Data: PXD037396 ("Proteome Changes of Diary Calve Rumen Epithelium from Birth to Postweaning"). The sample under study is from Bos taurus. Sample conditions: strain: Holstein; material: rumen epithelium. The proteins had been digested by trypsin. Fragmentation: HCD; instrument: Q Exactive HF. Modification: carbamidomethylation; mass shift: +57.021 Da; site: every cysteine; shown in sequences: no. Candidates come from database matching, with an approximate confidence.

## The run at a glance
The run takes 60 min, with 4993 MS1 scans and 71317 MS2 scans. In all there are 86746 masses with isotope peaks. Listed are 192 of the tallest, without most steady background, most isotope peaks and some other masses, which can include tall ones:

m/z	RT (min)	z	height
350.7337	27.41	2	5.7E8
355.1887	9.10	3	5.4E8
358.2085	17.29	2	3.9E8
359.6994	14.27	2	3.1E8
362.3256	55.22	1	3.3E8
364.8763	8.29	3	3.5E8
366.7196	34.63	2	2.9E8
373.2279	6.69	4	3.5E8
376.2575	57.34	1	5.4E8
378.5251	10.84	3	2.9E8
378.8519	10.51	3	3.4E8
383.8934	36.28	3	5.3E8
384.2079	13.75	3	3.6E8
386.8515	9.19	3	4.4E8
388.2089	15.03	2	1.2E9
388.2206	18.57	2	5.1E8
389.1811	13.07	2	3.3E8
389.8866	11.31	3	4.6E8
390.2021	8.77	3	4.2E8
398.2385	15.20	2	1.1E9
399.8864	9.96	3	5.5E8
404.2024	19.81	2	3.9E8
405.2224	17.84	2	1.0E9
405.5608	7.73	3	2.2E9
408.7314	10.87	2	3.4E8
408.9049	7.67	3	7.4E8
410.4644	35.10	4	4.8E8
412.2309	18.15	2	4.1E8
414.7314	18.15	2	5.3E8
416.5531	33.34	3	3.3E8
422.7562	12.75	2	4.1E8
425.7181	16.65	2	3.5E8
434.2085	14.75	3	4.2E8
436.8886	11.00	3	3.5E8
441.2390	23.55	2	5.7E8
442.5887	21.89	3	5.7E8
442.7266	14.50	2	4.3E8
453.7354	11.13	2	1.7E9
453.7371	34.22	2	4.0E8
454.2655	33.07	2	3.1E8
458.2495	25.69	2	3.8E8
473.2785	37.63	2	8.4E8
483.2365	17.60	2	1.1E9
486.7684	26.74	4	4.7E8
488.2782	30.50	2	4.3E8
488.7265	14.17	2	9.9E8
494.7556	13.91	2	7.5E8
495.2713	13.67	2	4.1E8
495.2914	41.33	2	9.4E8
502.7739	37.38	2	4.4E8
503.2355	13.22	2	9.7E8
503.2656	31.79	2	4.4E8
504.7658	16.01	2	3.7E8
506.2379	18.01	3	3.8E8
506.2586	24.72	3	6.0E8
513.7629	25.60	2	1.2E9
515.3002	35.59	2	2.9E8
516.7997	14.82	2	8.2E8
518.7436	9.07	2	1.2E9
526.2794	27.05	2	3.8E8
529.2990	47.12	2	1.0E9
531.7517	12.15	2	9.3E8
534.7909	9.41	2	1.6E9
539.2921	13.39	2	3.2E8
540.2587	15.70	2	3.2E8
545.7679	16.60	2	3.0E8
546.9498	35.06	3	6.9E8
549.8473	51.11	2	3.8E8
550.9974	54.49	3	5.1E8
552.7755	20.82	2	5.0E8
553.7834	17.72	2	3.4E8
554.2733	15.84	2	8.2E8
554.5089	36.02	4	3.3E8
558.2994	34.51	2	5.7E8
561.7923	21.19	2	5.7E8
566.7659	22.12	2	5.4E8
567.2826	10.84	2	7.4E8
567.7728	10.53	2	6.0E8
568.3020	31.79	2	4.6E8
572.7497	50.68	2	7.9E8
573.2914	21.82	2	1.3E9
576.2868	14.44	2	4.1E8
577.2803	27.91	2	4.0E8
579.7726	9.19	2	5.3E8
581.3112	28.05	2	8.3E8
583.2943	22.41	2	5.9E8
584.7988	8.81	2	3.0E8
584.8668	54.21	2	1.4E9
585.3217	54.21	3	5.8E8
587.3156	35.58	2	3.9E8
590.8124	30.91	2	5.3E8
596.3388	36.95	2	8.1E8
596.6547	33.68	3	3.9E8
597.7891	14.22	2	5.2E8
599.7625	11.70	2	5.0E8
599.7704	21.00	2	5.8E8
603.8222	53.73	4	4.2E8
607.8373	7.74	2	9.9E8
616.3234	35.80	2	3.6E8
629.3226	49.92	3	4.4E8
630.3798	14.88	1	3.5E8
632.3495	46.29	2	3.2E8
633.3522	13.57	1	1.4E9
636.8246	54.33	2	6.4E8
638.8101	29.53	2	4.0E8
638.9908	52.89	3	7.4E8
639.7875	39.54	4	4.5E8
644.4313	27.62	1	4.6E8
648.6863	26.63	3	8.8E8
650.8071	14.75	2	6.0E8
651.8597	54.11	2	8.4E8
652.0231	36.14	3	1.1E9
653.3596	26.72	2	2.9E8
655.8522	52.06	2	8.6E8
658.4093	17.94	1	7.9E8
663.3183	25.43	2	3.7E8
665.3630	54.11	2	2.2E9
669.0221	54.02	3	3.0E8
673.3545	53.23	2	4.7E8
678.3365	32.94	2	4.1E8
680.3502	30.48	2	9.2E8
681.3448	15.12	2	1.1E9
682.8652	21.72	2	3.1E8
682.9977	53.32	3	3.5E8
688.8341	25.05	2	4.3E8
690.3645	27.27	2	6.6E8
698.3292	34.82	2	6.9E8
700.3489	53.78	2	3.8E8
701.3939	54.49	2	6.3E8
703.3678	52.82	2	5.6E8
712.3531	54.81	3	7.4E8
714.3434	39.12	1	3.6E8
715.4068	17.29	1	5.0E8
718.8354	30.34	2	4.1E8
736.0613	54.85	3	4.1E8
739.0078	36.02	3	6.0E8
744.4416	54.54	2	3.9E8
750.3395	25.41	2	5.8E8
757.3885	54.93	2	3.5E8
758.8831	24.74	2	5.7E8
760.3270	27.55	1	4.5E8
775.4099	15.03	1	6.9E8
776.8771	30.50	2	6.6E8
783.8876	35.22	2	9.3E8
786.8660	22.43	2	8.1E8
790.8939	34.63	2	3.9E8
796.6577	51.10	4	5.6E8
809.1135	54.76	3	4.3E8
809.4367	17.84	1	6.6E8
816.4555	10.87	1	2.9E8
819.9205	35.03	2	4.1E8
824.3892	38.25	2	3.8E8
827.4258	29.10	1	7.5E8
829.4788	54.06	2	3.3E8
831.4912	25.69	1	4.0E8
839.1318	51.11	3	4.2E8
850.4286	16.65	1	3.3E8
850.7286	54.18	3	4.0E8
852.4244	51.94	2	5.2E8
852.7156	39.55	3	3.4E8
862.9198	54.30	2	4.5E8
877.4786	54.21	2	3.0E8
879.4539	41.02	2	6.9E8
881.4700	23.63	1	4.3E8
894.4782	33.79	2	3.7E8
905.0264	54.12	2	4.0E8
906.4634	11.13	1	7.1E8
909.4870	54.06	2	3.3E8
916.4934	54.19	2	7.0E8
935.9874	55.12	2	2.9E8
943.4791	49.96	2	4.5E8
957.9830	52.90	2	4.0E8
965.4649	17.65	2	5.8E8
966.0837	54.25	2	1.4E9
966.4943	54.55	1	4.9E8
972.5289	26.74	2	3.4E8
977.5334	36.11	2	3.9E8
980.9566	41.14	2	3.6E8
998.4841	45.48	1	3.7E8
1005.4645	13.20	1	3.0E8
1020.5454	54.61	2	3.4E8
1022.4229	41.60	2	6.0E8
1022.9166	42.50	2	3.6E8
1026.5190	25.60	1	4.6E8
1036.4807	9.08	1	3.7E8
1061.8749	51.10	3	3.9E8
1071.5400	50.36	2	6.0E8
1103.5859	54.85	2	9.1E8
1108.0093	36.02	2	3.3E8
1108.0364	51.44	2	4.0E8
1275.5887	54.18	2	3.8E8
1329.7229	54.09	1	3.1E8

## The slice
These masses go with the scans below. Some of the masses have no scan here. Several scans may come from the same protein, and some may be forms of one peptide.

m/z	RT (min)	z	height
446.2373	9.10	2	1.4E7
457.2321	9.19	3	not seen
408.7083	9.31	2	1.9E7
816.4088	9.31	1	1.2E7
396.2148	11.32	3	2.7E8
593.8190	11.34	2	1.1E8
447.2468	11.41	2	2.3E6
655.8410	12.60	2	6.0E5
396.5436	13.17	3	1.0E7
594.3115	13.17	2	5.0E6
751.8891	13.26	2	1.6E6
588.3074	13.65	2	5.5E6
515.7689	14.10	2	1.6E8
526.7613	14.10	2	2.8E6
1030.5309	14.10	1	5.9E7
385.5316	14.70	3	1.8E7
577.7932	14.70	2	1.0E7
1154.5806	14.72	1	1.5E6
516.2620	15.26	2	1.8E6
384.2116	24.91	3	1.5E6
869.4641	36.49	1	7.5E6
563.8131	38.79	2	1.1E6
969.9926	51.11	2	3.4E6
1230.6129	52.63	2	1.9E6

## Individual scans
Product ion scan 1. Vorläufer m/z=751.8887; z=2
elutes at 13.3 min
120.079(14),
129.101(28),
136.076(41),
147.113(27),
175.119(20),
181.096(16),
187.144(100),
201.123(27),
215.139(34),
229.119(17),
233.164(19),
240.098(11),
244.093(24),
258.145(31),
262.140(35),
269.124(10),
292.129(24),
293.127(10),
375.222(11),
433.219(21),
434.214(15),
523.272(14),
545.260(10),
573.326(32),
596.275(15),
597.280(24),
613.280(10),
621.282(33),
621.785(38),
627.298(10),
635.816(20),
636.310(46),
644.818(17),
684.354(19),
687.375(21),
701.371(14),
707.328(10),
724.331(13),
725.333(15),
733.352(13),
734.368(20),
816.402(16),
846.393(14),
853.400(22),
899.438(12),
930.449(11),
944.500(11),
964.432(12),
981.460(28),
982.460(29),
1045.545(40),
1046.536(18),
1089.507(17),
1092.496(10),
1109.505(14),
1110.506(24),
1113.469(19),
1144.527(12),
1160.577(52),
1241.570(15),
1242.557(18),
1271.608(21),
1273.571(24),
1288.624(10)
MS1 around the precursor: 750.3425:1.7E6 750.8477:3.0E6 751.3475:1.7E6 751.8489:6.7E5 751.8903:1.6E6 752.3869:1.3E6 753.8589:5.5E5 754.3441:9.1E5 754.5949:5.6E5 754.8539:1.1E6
Fragment ions: 147.11 y1 +K, 262.14 y2 +D, 375.22 y3 +I, 573.33 y5 +PT, 701.37 y6 +Q, 816.40 y7 +D, 944.50 y8 +K, 1045.55 y9 +T, 523.27 y9^2, 1160.58 y10 +N[Deamidated], 1288.62 y11 +Q, 644.82 y11^2, 215.14 b2 +TL, 687.38 b6, 930.45 b8 +DQ, 129.10 y1-H2O, 684.35 y6-NH3, 1271.61 y11-NH3, 635.82 y11-H2O^2, 636.31 y11-NH3^2, 187.14 a2
Best hit: TLQN[Deamidated]TKDQPTIDK
Assignment confidence: very strong, 99%
Other contenders: -

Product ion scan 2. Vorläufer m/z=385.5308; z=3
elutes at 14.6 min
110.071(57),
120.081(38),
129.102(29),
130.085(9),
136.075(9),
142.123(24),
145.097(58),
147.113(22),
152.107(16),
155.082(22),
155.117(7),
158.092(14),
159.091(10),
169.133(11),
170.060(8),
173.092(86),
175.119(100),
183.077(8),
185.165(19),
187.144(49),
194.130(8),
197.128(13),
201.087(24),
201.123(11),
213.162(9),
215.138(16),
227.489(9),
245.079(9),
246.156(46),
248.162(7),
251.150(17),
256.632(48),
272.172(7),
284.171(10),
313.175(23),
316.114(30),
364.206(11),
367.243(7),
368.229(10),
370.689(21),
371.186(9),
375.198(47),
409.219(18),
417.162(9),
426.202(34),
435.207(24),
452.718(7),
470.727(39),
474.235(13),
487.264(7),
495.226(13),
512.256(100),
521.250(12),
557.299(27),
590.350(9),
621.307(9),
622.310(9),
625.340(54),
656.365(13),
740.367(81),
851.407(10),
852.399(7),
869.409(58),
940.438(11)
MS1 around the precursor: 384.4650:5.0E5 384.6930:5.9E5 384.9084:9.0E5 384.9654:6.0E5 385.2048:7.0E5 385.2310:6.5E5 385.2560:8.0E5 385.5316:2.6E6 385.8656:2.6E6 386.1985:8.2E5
Fragment ions: 175.12 y1 +R, 246.16 y2 +A, 375.20 y3 +E, 512.26 y4 +H, 256.63 y4^2, 625.34 y5 +L, 313.18 y5^2, 740.37 y6 +D, 370.69 y6^2, 869.41 y7 +E, 435.21 y7^2, 940.44 y8 +A, 470.73 y8^2, 521.25 y9^2 +T, 215.14 b2 +LT, 158.09 y1-NH3, 495.23 y4-NH3, 851.41 y7-H2O, 426.20 y7-H2O^2, 197.13 b2-H2O, 187.14 a2, 145.10 internal TA-CO, 155.08 internal TA-H2O, 173.09 internal TA, 183.08 internal AE-H2O, 201.09 internal AE, 245.08 internal ED, 251.15 internal LH, 316.11 internal AED, 417.16 internal TAED, 110.07 imm H
Best hit: LTAEDLHEAR
Assignment confidence: very strong, 99%
Other contenders: -

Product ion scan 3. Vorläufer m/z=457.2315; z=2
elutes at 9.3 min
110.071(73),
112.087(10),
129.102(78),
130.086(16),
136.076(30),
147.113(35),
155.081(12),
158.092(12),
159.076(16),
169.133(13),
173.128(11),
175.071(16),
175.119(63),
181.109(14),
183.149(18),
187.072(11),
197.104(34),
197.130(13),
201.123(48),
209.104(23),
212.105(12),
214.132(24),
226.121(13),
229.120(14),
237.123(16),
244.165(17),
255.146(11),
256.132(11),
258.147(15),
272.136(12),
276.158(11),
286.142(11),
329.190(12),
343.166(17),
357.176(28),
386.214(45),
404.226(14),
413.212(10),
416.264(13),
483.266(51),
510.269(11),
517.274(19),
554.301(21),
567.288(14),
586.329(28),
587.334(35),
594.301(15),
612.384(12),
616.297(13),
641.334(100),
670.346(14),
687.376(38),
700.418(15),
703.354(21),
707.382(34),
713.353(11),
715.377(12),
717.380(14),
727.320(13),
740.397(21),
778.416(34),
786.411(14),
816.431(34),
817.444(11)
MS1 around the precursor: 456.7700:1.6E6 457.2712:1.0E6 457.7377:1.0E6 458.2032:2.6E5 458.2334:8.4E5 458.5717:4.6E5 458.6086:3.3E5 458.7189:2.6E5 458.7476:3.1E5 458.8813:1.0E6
Fragment ions: 147.11 y1 +K, 244.17 y2 +P, 616.30 y5 +EDQ, 713.35 y6 +P, 357.18 y6^2, 201.12 b2 +LS, 129.10 y1-H2O, 130.09 y1-NH3, 173.13 a2
Best hit: LSPEDQPK
Assignment confidence: strong, 90%
Other contenders: -

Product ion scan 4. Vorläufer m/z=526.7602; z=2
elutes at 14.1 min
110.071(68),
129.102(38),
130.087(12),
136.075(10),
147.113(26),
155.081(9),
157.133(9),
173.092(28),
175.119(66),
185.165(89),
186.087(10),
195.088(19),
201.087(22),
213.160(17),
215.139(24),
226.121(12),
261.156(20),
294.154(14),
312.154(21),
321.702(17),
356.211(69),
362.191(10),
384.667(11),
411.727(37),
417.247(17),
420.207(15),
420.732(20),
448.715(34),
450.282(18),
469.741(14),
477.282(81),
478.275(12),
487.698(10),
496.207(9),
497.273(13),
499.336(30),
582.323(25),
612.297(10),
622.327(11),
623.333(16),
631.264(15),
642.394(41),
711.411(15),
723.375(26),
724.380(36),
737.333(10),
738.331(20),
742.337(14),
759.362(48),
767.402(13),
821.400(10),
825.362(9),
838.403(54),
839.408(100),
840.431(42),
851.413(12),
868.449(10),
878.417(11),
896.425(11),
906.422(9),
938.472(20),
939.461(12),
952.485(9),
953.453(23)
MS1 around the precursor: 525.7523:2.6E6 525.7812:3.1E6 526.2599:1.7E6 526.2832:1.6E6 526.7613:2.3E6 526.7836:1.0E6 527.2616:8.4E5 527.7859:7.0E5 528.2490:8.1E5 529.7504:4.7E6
Fragment ions: 147.11 y1 +K, 261.16 y2 +N, 612.30 y5 +D[Cation:Na]TL, 759.36 y6 +F, 896.43 y7 +H, 448.72 y7^2, 953.45 y8 +G, 294.15 b3 +VGH, 906.42 b8, 130.09 y1-NH3, 742.34 y6-NH3, 878.42 y7-H2O, 129.10 a2, 110.07 imm H
Best hit: VGHFDTLNK with a sodium ion in place of a proton (+21.982 Da); the site is not settled
Assignment confidence: strong, 90%
Other contenders: -

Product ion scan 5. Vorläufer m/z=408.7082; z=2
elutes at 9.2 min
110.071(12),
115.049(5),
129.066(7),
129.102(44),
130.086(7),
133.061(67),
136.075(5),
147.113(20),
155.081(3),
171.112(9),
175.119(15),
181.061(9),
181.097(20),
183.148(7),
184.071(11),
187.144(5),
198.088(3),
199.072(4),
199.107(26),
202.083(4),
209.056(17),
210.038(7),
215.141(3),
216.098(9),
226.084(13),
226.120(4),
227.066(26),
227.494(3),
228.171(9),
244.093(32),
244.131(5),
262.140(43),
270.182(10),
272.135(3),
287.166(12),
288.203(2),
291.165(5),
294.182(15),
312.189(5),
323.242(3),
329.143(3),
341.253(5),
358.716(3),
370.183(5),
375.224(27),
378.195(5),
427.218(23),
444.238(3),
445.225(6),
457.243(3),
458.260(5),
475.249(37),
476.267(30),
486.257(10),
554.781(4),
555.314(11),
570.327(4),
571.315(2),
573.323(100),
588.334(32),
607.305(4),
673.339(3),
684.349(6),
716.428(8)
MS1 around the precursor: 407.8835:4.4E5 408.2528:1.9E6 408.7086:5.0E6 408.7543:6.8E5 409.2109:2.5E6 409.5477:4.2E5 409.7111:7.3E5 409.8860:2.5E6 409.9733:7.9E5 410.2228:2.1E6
Against scan 1, this peptide measures about 686.36 Da lighter. Shared peaks include that scan's y1, y2, y3 and y5. Moved by the same mass: that scan's b8 to 244.09 (b2 here).
Fragment ions: 147.11 y1 +K, 262.14 y2 +D, 375.22 y3 +I, 476.27 y4 +T, 573.32 y5 +P, 287.17 y5^2, 244.09 b2 +DQ, 129.10 y1-H2O, 130.09 y1-NH3, 244.13 y2-H2O, 458.26 y4-H2O, 555.31 y5-H2O, 684.35 y6-NH3, 226.08 b2-H2O, 227.07 b2-NH3, 216.10 a2, 171.11 internal PT-CO, 181.10 internal PT-H2O, 199.11 internal PT, 226.12 internal QP, 427.22 internal PTID
Best hit: DQPTIDK
Assignment confidence: strong, 95%
Other contenders: -
Probable co-eluting peptide: VKLPSGSK/2 at m/z 408.25, with 228.17 b2, 291.17 y3, 341.25 b3, 378.20 y4, 475.25 y5, 588.33 y6, 716.43 y7

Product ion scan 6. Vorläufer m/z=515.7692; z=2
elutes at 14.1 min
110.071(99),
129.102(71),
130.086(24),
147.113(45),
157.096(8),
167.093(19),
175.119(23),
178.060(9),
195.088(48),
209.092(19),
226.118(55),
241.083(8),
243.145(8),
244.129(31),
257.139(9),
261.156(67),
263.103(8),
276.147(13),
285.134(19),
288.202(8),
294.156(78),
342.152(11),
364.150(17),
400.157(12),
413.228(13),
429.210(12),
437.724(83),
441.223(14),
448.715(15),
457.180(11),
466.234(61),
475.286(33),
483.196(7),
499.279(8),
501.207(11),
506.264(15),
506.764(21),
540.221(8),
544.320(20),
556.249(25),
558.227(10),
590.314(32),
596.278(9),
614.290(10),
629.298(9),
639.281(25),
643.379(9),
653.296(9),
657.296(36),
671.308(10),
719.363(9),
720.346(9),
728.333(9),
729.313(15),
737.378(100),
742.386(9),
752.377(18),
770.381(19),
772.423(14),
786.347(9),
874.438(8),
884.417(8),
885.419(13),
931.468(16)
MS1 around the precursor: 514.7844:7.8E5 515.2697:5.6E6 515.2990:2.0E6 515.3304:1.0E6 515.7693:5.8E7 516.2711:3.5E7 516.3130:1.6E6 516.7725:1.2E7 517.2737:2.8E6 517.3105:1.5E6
Compared with scan 4, this peptide measures about 21.98 Da lighter. Recurring here: that scan's b3, y1 and y2. Moved by the same mass, divided by the ion's charge: scan 4's y5 to 590.31, y6 to 737.38, y7 to 874.44, y7^2 to 437.72, y8 to 931.47.
Fragment ions: 147.11 y1 +K, 261.16 y2 +N, 475.29 y4 +TL, 590.31 y5 +D, 737.38 y6 +F, 874.44 y7 +H, 437.72 y7^2, 931.47 y8 +G, 466.23 y8^2, 157.10 b2 +VG, 294.16 b3 +H, 441.22 b4 +F, 556.25 b5 +D, 657.30 b6 +T, 770.38 b7 +L, 884.42 b8 +N, 130.09 y1-NH3, 243.15 y2-H2O, 244.13 y2-NH3, 719.36 y6-H2O, 720.35 y6-NH3, 429.21 y7-NH3^2, 276.15 b3-H2O, 639.28 b6-H2O, 752.38 b7-H2O, 129.10 a2, 413.23 a4, 629.30 a6, 742.39 a7, 506.76 p-H2O^2, 167.09 internal GH-CO, 195.09 internal GH, 257.14 internal HF-CO, 263.10 internal FD, 285.13 internal HF, 364.15 internal FDT, 400.16 internal HFD, 457.18 internal GHFD, 501.21 internal HFDT, 110.07 imm H
Best hit: VGHFDTLNK
Assignment confidence: very strong, 99%
Other contenders: -

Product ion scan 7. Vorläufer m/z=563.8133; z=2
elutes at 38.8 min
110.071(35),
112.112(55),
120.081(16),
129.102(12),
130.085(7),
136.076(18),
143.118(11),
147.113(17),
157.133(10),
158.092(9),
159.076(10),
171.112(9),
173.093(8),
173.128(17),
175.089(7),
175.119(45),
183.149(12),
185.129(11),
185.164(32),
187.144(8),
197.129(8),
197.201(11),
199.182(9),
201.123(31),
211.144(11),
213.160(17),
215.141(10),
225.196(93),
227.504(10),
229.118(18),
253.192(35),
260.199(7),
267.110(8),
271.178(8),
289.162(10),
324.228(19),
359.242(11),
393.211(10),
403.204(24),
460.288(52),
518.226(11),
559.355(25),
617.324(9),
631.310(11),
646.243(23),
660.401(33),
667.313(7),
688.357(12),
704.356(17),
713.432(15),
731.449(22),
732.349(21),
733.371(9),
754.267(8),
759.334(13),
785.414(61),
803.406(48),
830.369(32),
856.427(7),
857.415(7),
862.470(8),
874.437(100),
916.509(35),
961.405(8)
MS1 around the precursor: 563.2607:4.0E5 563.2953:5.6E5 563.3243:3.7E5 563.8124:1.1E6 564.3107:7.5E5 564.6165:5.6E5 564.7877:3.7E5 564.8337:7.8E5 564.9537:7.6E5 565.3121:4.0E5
Fragment ions: 175.12 y1 +R, 359.24 y3 +AL, 617.32 y5 +EE, 688.36 y6 +A, 785.41 y7 +P, 393.21 y7^2, 229.12 b2 +DL, 158.09 y1-NH3, 271.18 y2-NH3, 201.12 a2
Best hit: DLIPAEEALR
Assignment confidence: strong, 90%
Other contenders: -
Probable co-eluting peptide: YSHEEIAMATVTALR/3 at m/z 564.62, with 460.29 y4, 559.36 y5, 646.24 b5, 660.40 y6, 759.33 b6, 830.37 b7, 961.41 b8

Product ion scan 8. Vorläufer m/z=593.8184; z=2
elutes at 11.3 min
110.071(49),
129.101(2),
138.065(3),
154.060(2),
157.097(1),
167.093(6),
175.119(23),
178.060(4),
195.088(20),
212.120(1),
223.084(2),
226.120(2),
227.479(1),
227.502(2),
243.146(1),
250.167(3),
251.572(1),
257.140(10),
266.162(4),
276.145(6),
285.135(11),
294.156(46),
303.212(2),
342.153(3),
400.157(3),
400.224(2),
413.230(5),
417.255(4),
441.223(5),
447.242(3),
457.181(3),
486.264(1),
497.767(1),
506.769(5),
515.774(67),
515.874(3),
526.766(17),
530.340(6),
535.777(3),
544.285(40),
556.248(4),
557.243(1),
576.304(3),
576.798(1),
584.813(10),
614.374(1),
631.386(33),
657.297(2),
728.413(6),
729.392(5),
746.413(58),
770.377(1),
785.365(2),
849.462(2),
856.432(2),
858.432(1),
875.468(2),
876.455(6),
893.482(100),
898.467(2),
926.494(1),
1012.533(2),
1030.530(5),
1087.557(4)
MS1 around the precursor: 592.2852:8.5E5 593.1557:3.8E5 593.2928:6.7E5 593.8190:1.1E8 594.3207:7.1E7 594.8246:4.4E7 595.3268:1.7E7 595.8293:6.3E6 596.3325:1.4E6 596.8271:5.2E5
Against scan 6, the neutral mass is about 156.10 Da heavier. The peaks in common include scan 6's b2, b3, b4, b5, b6 and b7. Moved by the same mass: scan 6's y1 to 303.21 (y2 here), y2 to 417.26 (y3 here), y4 to 631.39 (y5 here), y5 to 746.41 (y6 here), y6 to 893.48 (y7 here).
Fragment ions: 175.12 y1 +R, 303.21 y2 +K, 417.26 y3 +N, 530.34 y4 +L, 631.39 y5 +T, 746.41 y6 +D, 893.48 y7 +F, 447.24 y7^2, 1030.53 y8 +H, 515.77 y8^2, 1087.56 y9 +G, 544.29 y9^2, 157.10 b2 +VG, 294.16 b3 +H, 441.22 b4 +F, 556.25 b5 +D, 657.30 b6 +T, 770.38 b7 +L, 506.77 b9^2 +NK, 400.22 y3-NH3, 728.41 y6-H2O, 729.39 y6-NH3, 875.47 y7-H2O, 876.46 y7-NH3, 535.78 y9-NH3^2, 276.15 b3-H2O, 129.10 a2, 266.16 a3, 413.23 a4, 584.81 p-H2O^2, 167.09 internal GH-CO, 195.09 internal GH, 243.15 internal NK, 257.14 internal HF-CO, 285.14 internal HF, 342.15 internal GHF, 400.16 internal HFD, 457.18 internal GHFD, 110.07 imm H
Best hit: VGHFDTLNKR
Assignment confidence: very strong, 99%
Other contenders: -

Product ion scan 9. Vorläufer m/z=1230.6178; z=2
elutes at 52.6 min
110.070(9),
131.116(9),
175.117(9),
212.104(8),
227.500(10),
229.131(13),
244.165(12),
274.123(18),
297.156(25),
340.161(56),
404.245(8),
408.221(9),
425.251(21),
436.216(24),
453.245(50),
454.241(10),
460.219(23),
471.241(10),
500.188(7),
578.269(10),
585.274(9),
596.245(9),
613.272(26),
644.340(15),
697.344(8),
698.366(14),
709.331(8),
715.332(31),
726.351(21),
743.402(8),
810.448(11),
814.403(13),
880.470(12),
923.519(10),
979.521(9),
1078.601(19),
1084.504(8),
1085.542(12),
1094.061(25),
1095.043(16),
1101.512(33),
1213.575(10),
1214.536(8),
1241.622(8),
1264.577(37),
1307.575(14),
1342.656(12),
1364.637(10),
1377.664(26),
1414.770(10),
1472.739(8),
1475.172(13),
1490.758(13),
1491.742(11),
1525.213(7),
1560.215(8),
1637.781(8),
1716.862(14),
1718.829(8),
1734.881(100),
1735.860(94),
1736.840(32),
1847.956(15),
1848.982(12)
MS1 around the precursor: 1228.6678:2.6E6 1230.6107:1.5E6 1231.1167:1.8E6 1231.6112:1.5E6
Fragment ions: 578.27 y5, 715.33 y6 +H, 814.40 y7 +V, 1101.51 y10 +GTE, 1264.58 y11 +Y, 1377.66 y12 +L, 1490.76 y13 +L, 1734.88 y15 +PF, 1847.96 y16 +L, 1094.06 y20^2, 274.12 b2 +LC, 613.27 b6, 726.35 b7 +L, 1084.50 y10-NH3, 1472.74 y13-H2O, 1716.86 y15-H2O, 979.52 y17-H2O^2, 1085.54 y20-NH3^2, 596.25 b6-NH3, 709.33 b7-NH3, 698.37 a7, 212.10 internal PGG, 340.16 internal PGGQ, 453.25 internal PGGQL, 110.07 imm H
Best hit: LCPGGQLPFLLYGTEVHTDTNK
Assignment confidence: strong, 90%
Other contenders: -

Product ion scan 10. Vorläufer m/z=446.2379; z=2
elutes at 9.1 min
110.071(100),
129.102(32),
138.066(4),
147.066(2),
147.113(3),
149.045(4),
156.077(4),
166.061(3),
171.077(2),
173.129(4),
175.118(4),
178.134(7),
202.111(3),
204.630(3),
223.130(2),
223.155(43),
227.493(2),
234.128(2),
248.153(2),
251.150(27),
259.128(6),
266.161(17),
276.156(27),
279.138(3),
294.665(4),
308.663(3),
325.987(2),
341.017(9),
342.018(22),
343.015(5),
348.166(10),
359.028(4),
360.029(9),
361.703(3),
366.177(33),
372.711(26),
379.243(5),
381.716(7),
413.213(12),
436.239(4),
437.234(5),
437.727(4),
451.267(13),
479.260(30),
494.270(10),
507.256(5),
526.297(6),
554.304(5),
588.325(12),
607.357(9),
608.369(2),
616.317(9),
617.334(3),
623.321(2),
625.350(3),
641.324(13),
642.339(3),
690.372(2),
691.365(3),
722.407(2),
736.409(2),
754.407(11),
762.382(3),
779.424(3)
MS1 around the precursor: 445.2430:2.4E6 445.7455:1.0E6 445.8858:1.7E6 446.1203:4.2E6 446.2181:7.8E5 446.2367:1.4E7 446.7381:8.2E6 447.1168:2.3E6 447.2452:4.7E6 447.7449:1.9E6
Fragment ions: 276.16 y2 +KE, 413.21 y3 +H, 526.30 y4 +I, 641.32 y5 +D, 754.41 y6 +I, 251.15 b2 +HI, 366.18 b3 +D, 479.26 b4 +I, 616.32 b5 +H, 308.66 b5^2, 372.71 b6^2 +K, 259.13 y2-NH3, 348.17 b3-H2O, 223.16 a2, 451.27 a4, 588.33 a5, 437.23 p-H2O^2, 437.73 p-NH3^2, 266.16 internal HK, 379.24 internal IHK, 494.27 internal DIHK, 110.07 imm H
Best hit: HIDIHKE
Assignment confidence: very strong, 99%
Other contenders: -

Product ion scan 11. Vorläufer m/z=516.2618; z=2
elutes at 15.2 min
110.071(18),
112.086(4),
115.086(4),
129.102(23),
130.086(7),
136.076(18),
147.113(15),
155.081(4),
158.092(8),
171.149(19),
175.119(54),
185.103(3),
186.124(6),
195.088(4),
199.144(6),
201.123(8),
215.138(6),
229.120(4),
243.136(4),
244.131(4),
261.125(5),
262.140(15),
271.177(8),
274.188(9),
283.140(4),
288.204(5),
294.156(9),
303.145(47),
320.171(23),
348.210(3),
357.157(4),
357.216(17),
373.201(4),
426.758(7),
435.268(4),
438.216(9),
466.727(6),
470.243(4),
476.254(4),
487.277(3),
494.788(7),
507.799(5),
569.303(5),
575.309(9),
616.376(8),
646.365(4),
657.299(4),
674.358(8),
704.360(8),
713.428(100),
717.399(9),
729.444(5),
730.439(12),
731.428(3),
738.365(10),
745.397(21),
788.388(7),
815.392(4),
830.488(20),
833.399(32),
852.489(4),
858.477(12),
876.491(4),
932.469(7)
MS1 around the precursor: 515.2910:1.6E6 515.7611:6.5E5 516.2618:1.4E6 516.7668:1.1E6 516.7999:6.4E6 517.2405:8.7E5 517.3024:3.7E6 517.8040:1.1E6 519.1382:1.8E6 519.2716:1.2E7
Relative to scan 6, the neutral mass is about 0.99 Da heavier. Recurring here: scan 6's b3, b6 and y1. Shifted by that mass, divided by the ion's charge: that scan's y2 to 262.14, y6 to 738.37, y7^2 to 438.22, y8^2 to 466.73.
Fragment ions: 147.11 y1 +K, 262.14 y2 +N[Deamidated], 738.37 y6, 438.22 y7^2 +H, 466.73 y8^2 +G, 294.16 b3 +VGH, 657.30 b6 +FDT, 130.09 y1-NH3, 244.13 y2-H2O, 357.22 y3-H2O, 129.10 a2, 110.07 imm H
Best hit: VGHFDTLN[Deamidated]K
Assignment confidence: strong, 90%
Other contenders: -

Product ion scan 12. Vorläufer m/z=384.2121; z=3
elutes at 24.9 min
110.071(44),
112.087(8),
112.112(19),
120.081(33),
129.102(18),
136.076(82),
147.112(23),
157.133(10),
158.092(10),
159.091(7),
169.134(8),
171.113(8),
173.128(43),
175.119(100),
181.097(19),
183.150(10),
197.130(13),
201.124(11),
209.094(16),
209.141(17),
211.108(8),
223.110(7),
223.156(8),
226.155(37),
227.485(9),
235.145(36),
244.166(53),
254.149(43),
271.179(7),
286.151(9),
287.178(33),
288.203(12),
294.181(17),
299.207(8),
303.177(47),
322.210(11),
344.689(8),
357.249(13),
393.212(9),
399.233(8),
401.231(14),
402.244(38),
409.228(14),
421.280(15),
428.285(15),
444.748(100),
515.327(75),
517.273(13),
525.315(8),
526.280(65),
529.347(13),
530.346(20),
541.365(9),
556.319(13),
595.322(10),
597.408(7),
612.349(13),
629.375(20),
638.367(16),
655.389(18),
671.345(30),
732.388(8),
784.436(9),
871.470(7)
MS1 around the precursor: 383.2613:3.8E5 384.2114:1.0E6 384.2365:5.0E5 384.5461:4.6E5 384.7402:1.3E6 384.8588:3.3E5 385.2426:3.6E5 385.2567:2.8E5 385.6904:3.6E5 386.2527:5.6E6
Fragment ions: 175.12 y1 +R, 287.18 y4^2 +EIR, 344.69 y5^2 +D, 401.23 y6^2 +L, 444.75 y7^2 +S, 526.28 y8^2 +Y, 158.09 y1-NH3, 556.32 y4-NH3, 671.35 y5-NH3, 784.44 y6-NH3, 871.47 y7-NH3, 517.27 y8-H2O^2, 235.15 a2, 399.23 internal EIR, 112.09 imm R-NH3, 136.08 imm Y
Best hit: VYSLDEIRR
Assignment confidence: very strong, 99%
Other contenders: -

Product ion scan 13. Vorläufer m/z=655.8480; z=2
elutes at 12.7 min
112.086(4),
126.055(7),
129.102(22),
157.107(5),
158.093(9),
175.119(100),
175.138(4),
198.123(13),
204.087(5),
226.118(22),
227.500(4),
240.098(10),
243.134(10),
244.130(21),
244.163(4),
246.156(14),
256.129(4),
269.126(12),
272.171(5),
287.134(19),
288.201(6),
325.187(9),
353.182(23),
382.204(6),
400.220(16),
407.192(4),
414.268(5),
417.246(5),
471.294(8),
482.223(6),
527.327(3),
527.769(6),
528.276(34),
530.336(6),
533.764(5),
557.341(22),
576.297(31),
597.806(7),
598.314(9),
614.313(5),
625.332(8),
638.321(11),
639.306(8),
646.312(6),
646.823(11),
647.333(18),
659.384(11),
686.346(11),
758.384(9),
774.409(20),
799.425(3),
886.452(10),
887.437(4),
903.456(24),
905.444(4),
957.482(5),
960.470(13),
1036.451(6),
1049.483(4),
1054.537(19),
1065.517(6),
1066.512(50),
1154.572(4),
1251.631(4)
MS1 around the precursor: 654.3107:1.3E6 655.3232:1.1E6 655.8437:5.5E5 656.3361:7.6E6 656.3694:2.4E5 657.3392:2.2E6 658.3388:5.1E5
Relative to scan 2, this peptide measures about 156.11 Da heavier. The peaks in common include scan 2's y1, y2 and y5.
Fragment ions: 175.12 y1 +R, 246.16 y2 +A, 625.33 y5 +LHE, 1154.57 y10, 686.35 b6, 799.43 b7 +L, 400.22 b7^2, 1065.52 b9 +HE, 157.11 y1-H2O, 158.09 y1-NH3, 647.33 p-NH3^2, 112.09 imm R-NH3
Best hit: RLTAEDLHEAR
Assignment confidence: strong, 95%
Other contenders: -

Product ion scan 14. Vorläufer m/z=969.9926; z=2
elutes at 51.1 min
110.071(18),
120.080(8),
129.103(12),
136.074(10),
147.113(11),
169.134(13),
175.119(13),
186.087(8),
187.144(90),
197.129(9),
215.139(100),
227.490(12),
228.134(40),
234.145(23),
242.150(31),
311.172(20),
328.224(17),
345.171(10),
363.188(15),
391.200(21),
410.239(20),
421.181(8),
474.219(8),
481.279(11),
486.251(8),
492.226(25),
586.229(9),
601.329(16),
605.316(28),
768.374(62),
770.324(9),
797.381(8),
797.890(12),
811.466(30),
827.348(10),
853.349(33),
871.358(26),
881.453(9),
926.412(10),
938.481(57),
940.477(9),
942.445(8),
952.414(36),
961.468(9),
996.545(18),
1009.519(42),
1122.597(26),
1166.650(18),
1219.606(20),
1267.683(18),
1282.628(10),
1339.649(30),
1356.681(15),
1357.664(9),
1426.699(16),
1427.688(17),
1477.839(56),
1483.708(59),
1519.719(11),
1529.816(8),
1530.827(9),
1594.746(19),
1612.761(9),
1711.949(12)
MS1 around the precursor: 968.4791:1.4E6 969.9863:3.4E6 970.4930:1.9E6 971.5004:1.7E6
Fragment ions: 147.11 y1 +K, 234.15 y2 +S, 363.19 y3 +E, 492.23 y4 +E, 605.32 y5 +L, 768.37 y6 +Y, 881.45 y7 +I, 938.48 y8 +G, 1009.52 y9 +A, 1122.60 y10 +L, 1282.63 y11 +C, 1339.65 y12 +G, 1426.70 y13 +S, 1483.71 y14 +G, 215.14 b2 +TL, 328.22 b3 +L, 129.10 y1-H2O, 345.17 y3-H2O, 474.22 y4-H2O, 1594.75 y15-NH3, 797.38 y15-H2O^2, 797.89 y15-NH3^2, 197.13 b2-H2O, 187.14 a2, 961.47 p-NH3^2, 186.09 internal QG, 242.15 internal LQ, 136.07 imm Y
Best hit: TLLQGSGCLAGIYLEESK
Assignment confidence: very strong, 99%
Other contenders: -

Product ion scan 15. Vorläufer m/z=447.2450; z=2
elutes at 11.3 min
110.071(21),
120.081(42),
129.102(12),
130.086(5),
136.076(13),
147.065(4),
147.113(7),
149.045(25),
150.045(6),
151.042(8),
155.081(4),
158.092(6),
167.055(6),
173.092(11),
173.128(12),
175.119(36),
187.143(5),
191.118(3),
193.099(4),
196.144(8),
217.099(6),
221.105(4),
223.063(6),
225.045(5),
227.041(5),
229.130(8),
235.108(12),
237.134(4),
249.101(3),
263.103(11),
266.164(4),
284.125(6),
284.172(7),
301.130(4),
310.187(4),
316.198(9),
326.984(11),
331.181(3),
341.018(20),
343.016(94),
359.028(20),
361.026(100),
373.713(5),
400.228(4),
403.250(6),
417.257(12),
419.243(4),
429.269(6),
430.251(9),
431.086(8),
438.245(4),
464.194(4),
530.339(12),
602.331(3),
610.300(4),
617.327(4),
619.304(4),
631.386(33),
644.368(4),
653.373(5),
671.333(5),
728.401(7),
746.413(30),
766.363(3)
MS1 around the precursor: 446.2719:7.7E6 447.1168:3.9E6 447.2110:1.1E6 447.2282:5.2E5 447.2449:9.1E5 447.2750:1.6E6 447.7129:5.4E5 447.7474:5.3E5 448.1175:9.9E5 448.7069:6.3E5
Compared with scan 8, the neutral mass is about 293.15 Da lighter. Recurring here: scan 8's y1, y3, y4, y5 and y6. Moved by the same mass: scan 8's b5 to 263.10 (b2 here).
Fragment ions: 175.12 y1 +R, 417.26 y3 +NK, 530.34 y4 +L, 631.39 y5 +T, 316.20 y5^2, 746.41 y6 +D, 373.71 y6^2, 263.10 b2 +FD, 158.09 y1-NH3, 400.23 y3-NH3, 728.40 y6-H2O, 235.11 a2, 438.25 p-H2O^2, 120.08 imm F
Best hit: FDTLNKR
Assignment confidence: very strong, 98%
Other contenders: -

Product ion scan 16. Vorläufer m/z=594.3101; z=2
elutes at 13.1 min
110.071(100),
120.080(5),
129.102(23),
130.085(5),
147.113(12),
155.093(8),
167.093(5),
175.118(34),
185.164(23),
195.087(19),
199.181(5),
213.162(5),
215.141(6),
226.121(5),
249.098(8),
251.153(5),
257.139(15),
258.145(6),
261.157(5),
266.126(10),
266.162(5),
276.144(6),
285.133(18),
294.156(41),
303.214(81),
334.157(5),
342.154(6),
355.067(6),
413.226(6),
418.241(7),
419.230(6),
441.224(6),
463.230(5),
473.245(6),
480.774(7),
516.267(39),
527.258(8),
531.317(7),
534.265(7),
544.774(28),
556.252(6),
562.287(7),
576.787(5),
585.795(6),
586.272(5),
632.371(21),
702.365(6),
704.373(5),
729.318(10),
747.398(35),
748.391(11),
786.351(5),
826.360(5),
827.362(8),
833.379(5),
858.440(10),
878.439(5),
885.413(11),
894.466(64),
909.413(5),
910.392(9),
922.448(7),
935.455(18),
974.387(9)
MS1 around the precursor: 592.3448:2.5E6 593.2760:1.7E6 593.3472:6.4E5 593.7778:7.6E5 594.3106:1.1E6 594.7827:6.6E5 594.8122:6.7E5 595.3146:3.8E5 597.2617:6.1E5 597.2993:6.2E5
Compared with scan 8, the neutral mass is about 0.98 Da heavier. Shared peaks include that scan's b3, b4, b5, y1 and y2. Shifted by that mass, divided by the ion's charge: that scan's y3 to 418.24, y5 to 632.37, y6 to 747.40, y7 to 894.47, y8^2 to 516.27.
Fragment ions: 175.12 y1 +R, 303.21 y2 +K, 418.24 y3 +N[Deamidated], 632.37 y5 +TL, 747.40 y6 +D, 894.47 y7 +F, 516.27 y8^2 +H, 544.77 y9^2 +G, 294.16 b3 +VGH, 441.22 b4 +F, 556.25 b5 +D, 885.41 b8 +TLN[Deamidated], 276.14 b3-H2O, 129.10 a2, 266.16 a3, 413.23 a4, 585.80 p-NH3^2, 167.09 internal GH-CO, 195.09 internal GH, 257.14 internal HF-CO, 285.13 internal HF, 342.15 internal GHF, 110.07 imm H, 120.08 imm F
Best hit: VGHFDTLN[Deamidated]KR
Assignment confidence: very strong, 99%
Other contenders: -

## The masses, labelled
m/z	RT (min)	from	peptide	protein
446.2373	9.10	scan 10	HIDIHKE	S100A12
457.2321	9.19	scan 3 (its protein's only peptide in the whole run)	LSPEDQPK	RAB7B (rests on one peptide)
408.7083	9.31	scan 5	DQPTIDK	S100A12
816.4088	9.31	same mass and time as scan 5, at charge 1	DQPTIDK	S100A12
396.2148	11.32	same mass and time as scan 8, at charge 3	VGHFDTLNKR	S100A12
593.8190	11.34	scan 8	VGHFDTLNKR	S100A12
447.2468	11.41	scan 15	FDTLNKR	S100A12
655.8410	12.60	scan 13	RLTAEDLHEAR	PLEC
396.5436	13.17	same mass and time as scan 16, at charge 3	VGHFDTLN[Deamidated]KR	S100A12
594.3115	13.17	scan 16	VGHFDTLN[Deamidated]KR	S100A12
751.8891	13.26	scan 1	TLQN[Deamidated]TKDQPTIDK	S100A12
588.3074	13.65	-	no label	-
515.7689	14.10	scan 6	VGHFDTLNK	S100A12
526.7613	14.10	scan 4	VGHFDTLNK and a sodium ion in place of a proton (+21.982 Da), position not fixed by the fragments	S100A12
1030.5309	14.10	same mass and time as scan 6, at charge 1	VGHFDTLNK	S100A12
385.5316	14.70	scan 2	LTAEDLHEAR	PLEC
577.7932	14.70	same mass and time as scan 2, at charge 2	LTAEDLHEAR	PLEC
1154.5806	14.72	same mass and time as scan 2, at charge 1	LTAEDLHEAR	PLEC
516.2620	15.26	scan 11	VGHFDTLN[Deamidated]K	S100A12
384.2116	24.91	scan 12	VYSLDEIRR	MCM6
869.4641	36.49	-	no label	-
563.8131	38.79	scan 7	DLIPAEEALR	PLEC
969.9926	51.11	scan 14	TLLQGSGCLAGIYLEESK	PLEC
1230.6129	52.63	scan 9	LCPGGQLPFLLYGTEVHTDTNK	CLIC1

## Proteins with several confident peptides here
- Scans 1, 4, 5, 6, 8, 10, 11, 15 and 16: 6 peptides of Protein S100-A12 (S100A12, P79105). These scans cover residues 22-31, 44-56 and 86-92 of its 92 residues.
- Scans 2, 7, 13 and 14: 4 peptides of Plectin (PLEC, A0A3Q1NIP5). These scans cover residues 3360-3377, 3657-3667 and 3800-3809 of its 4558 residues.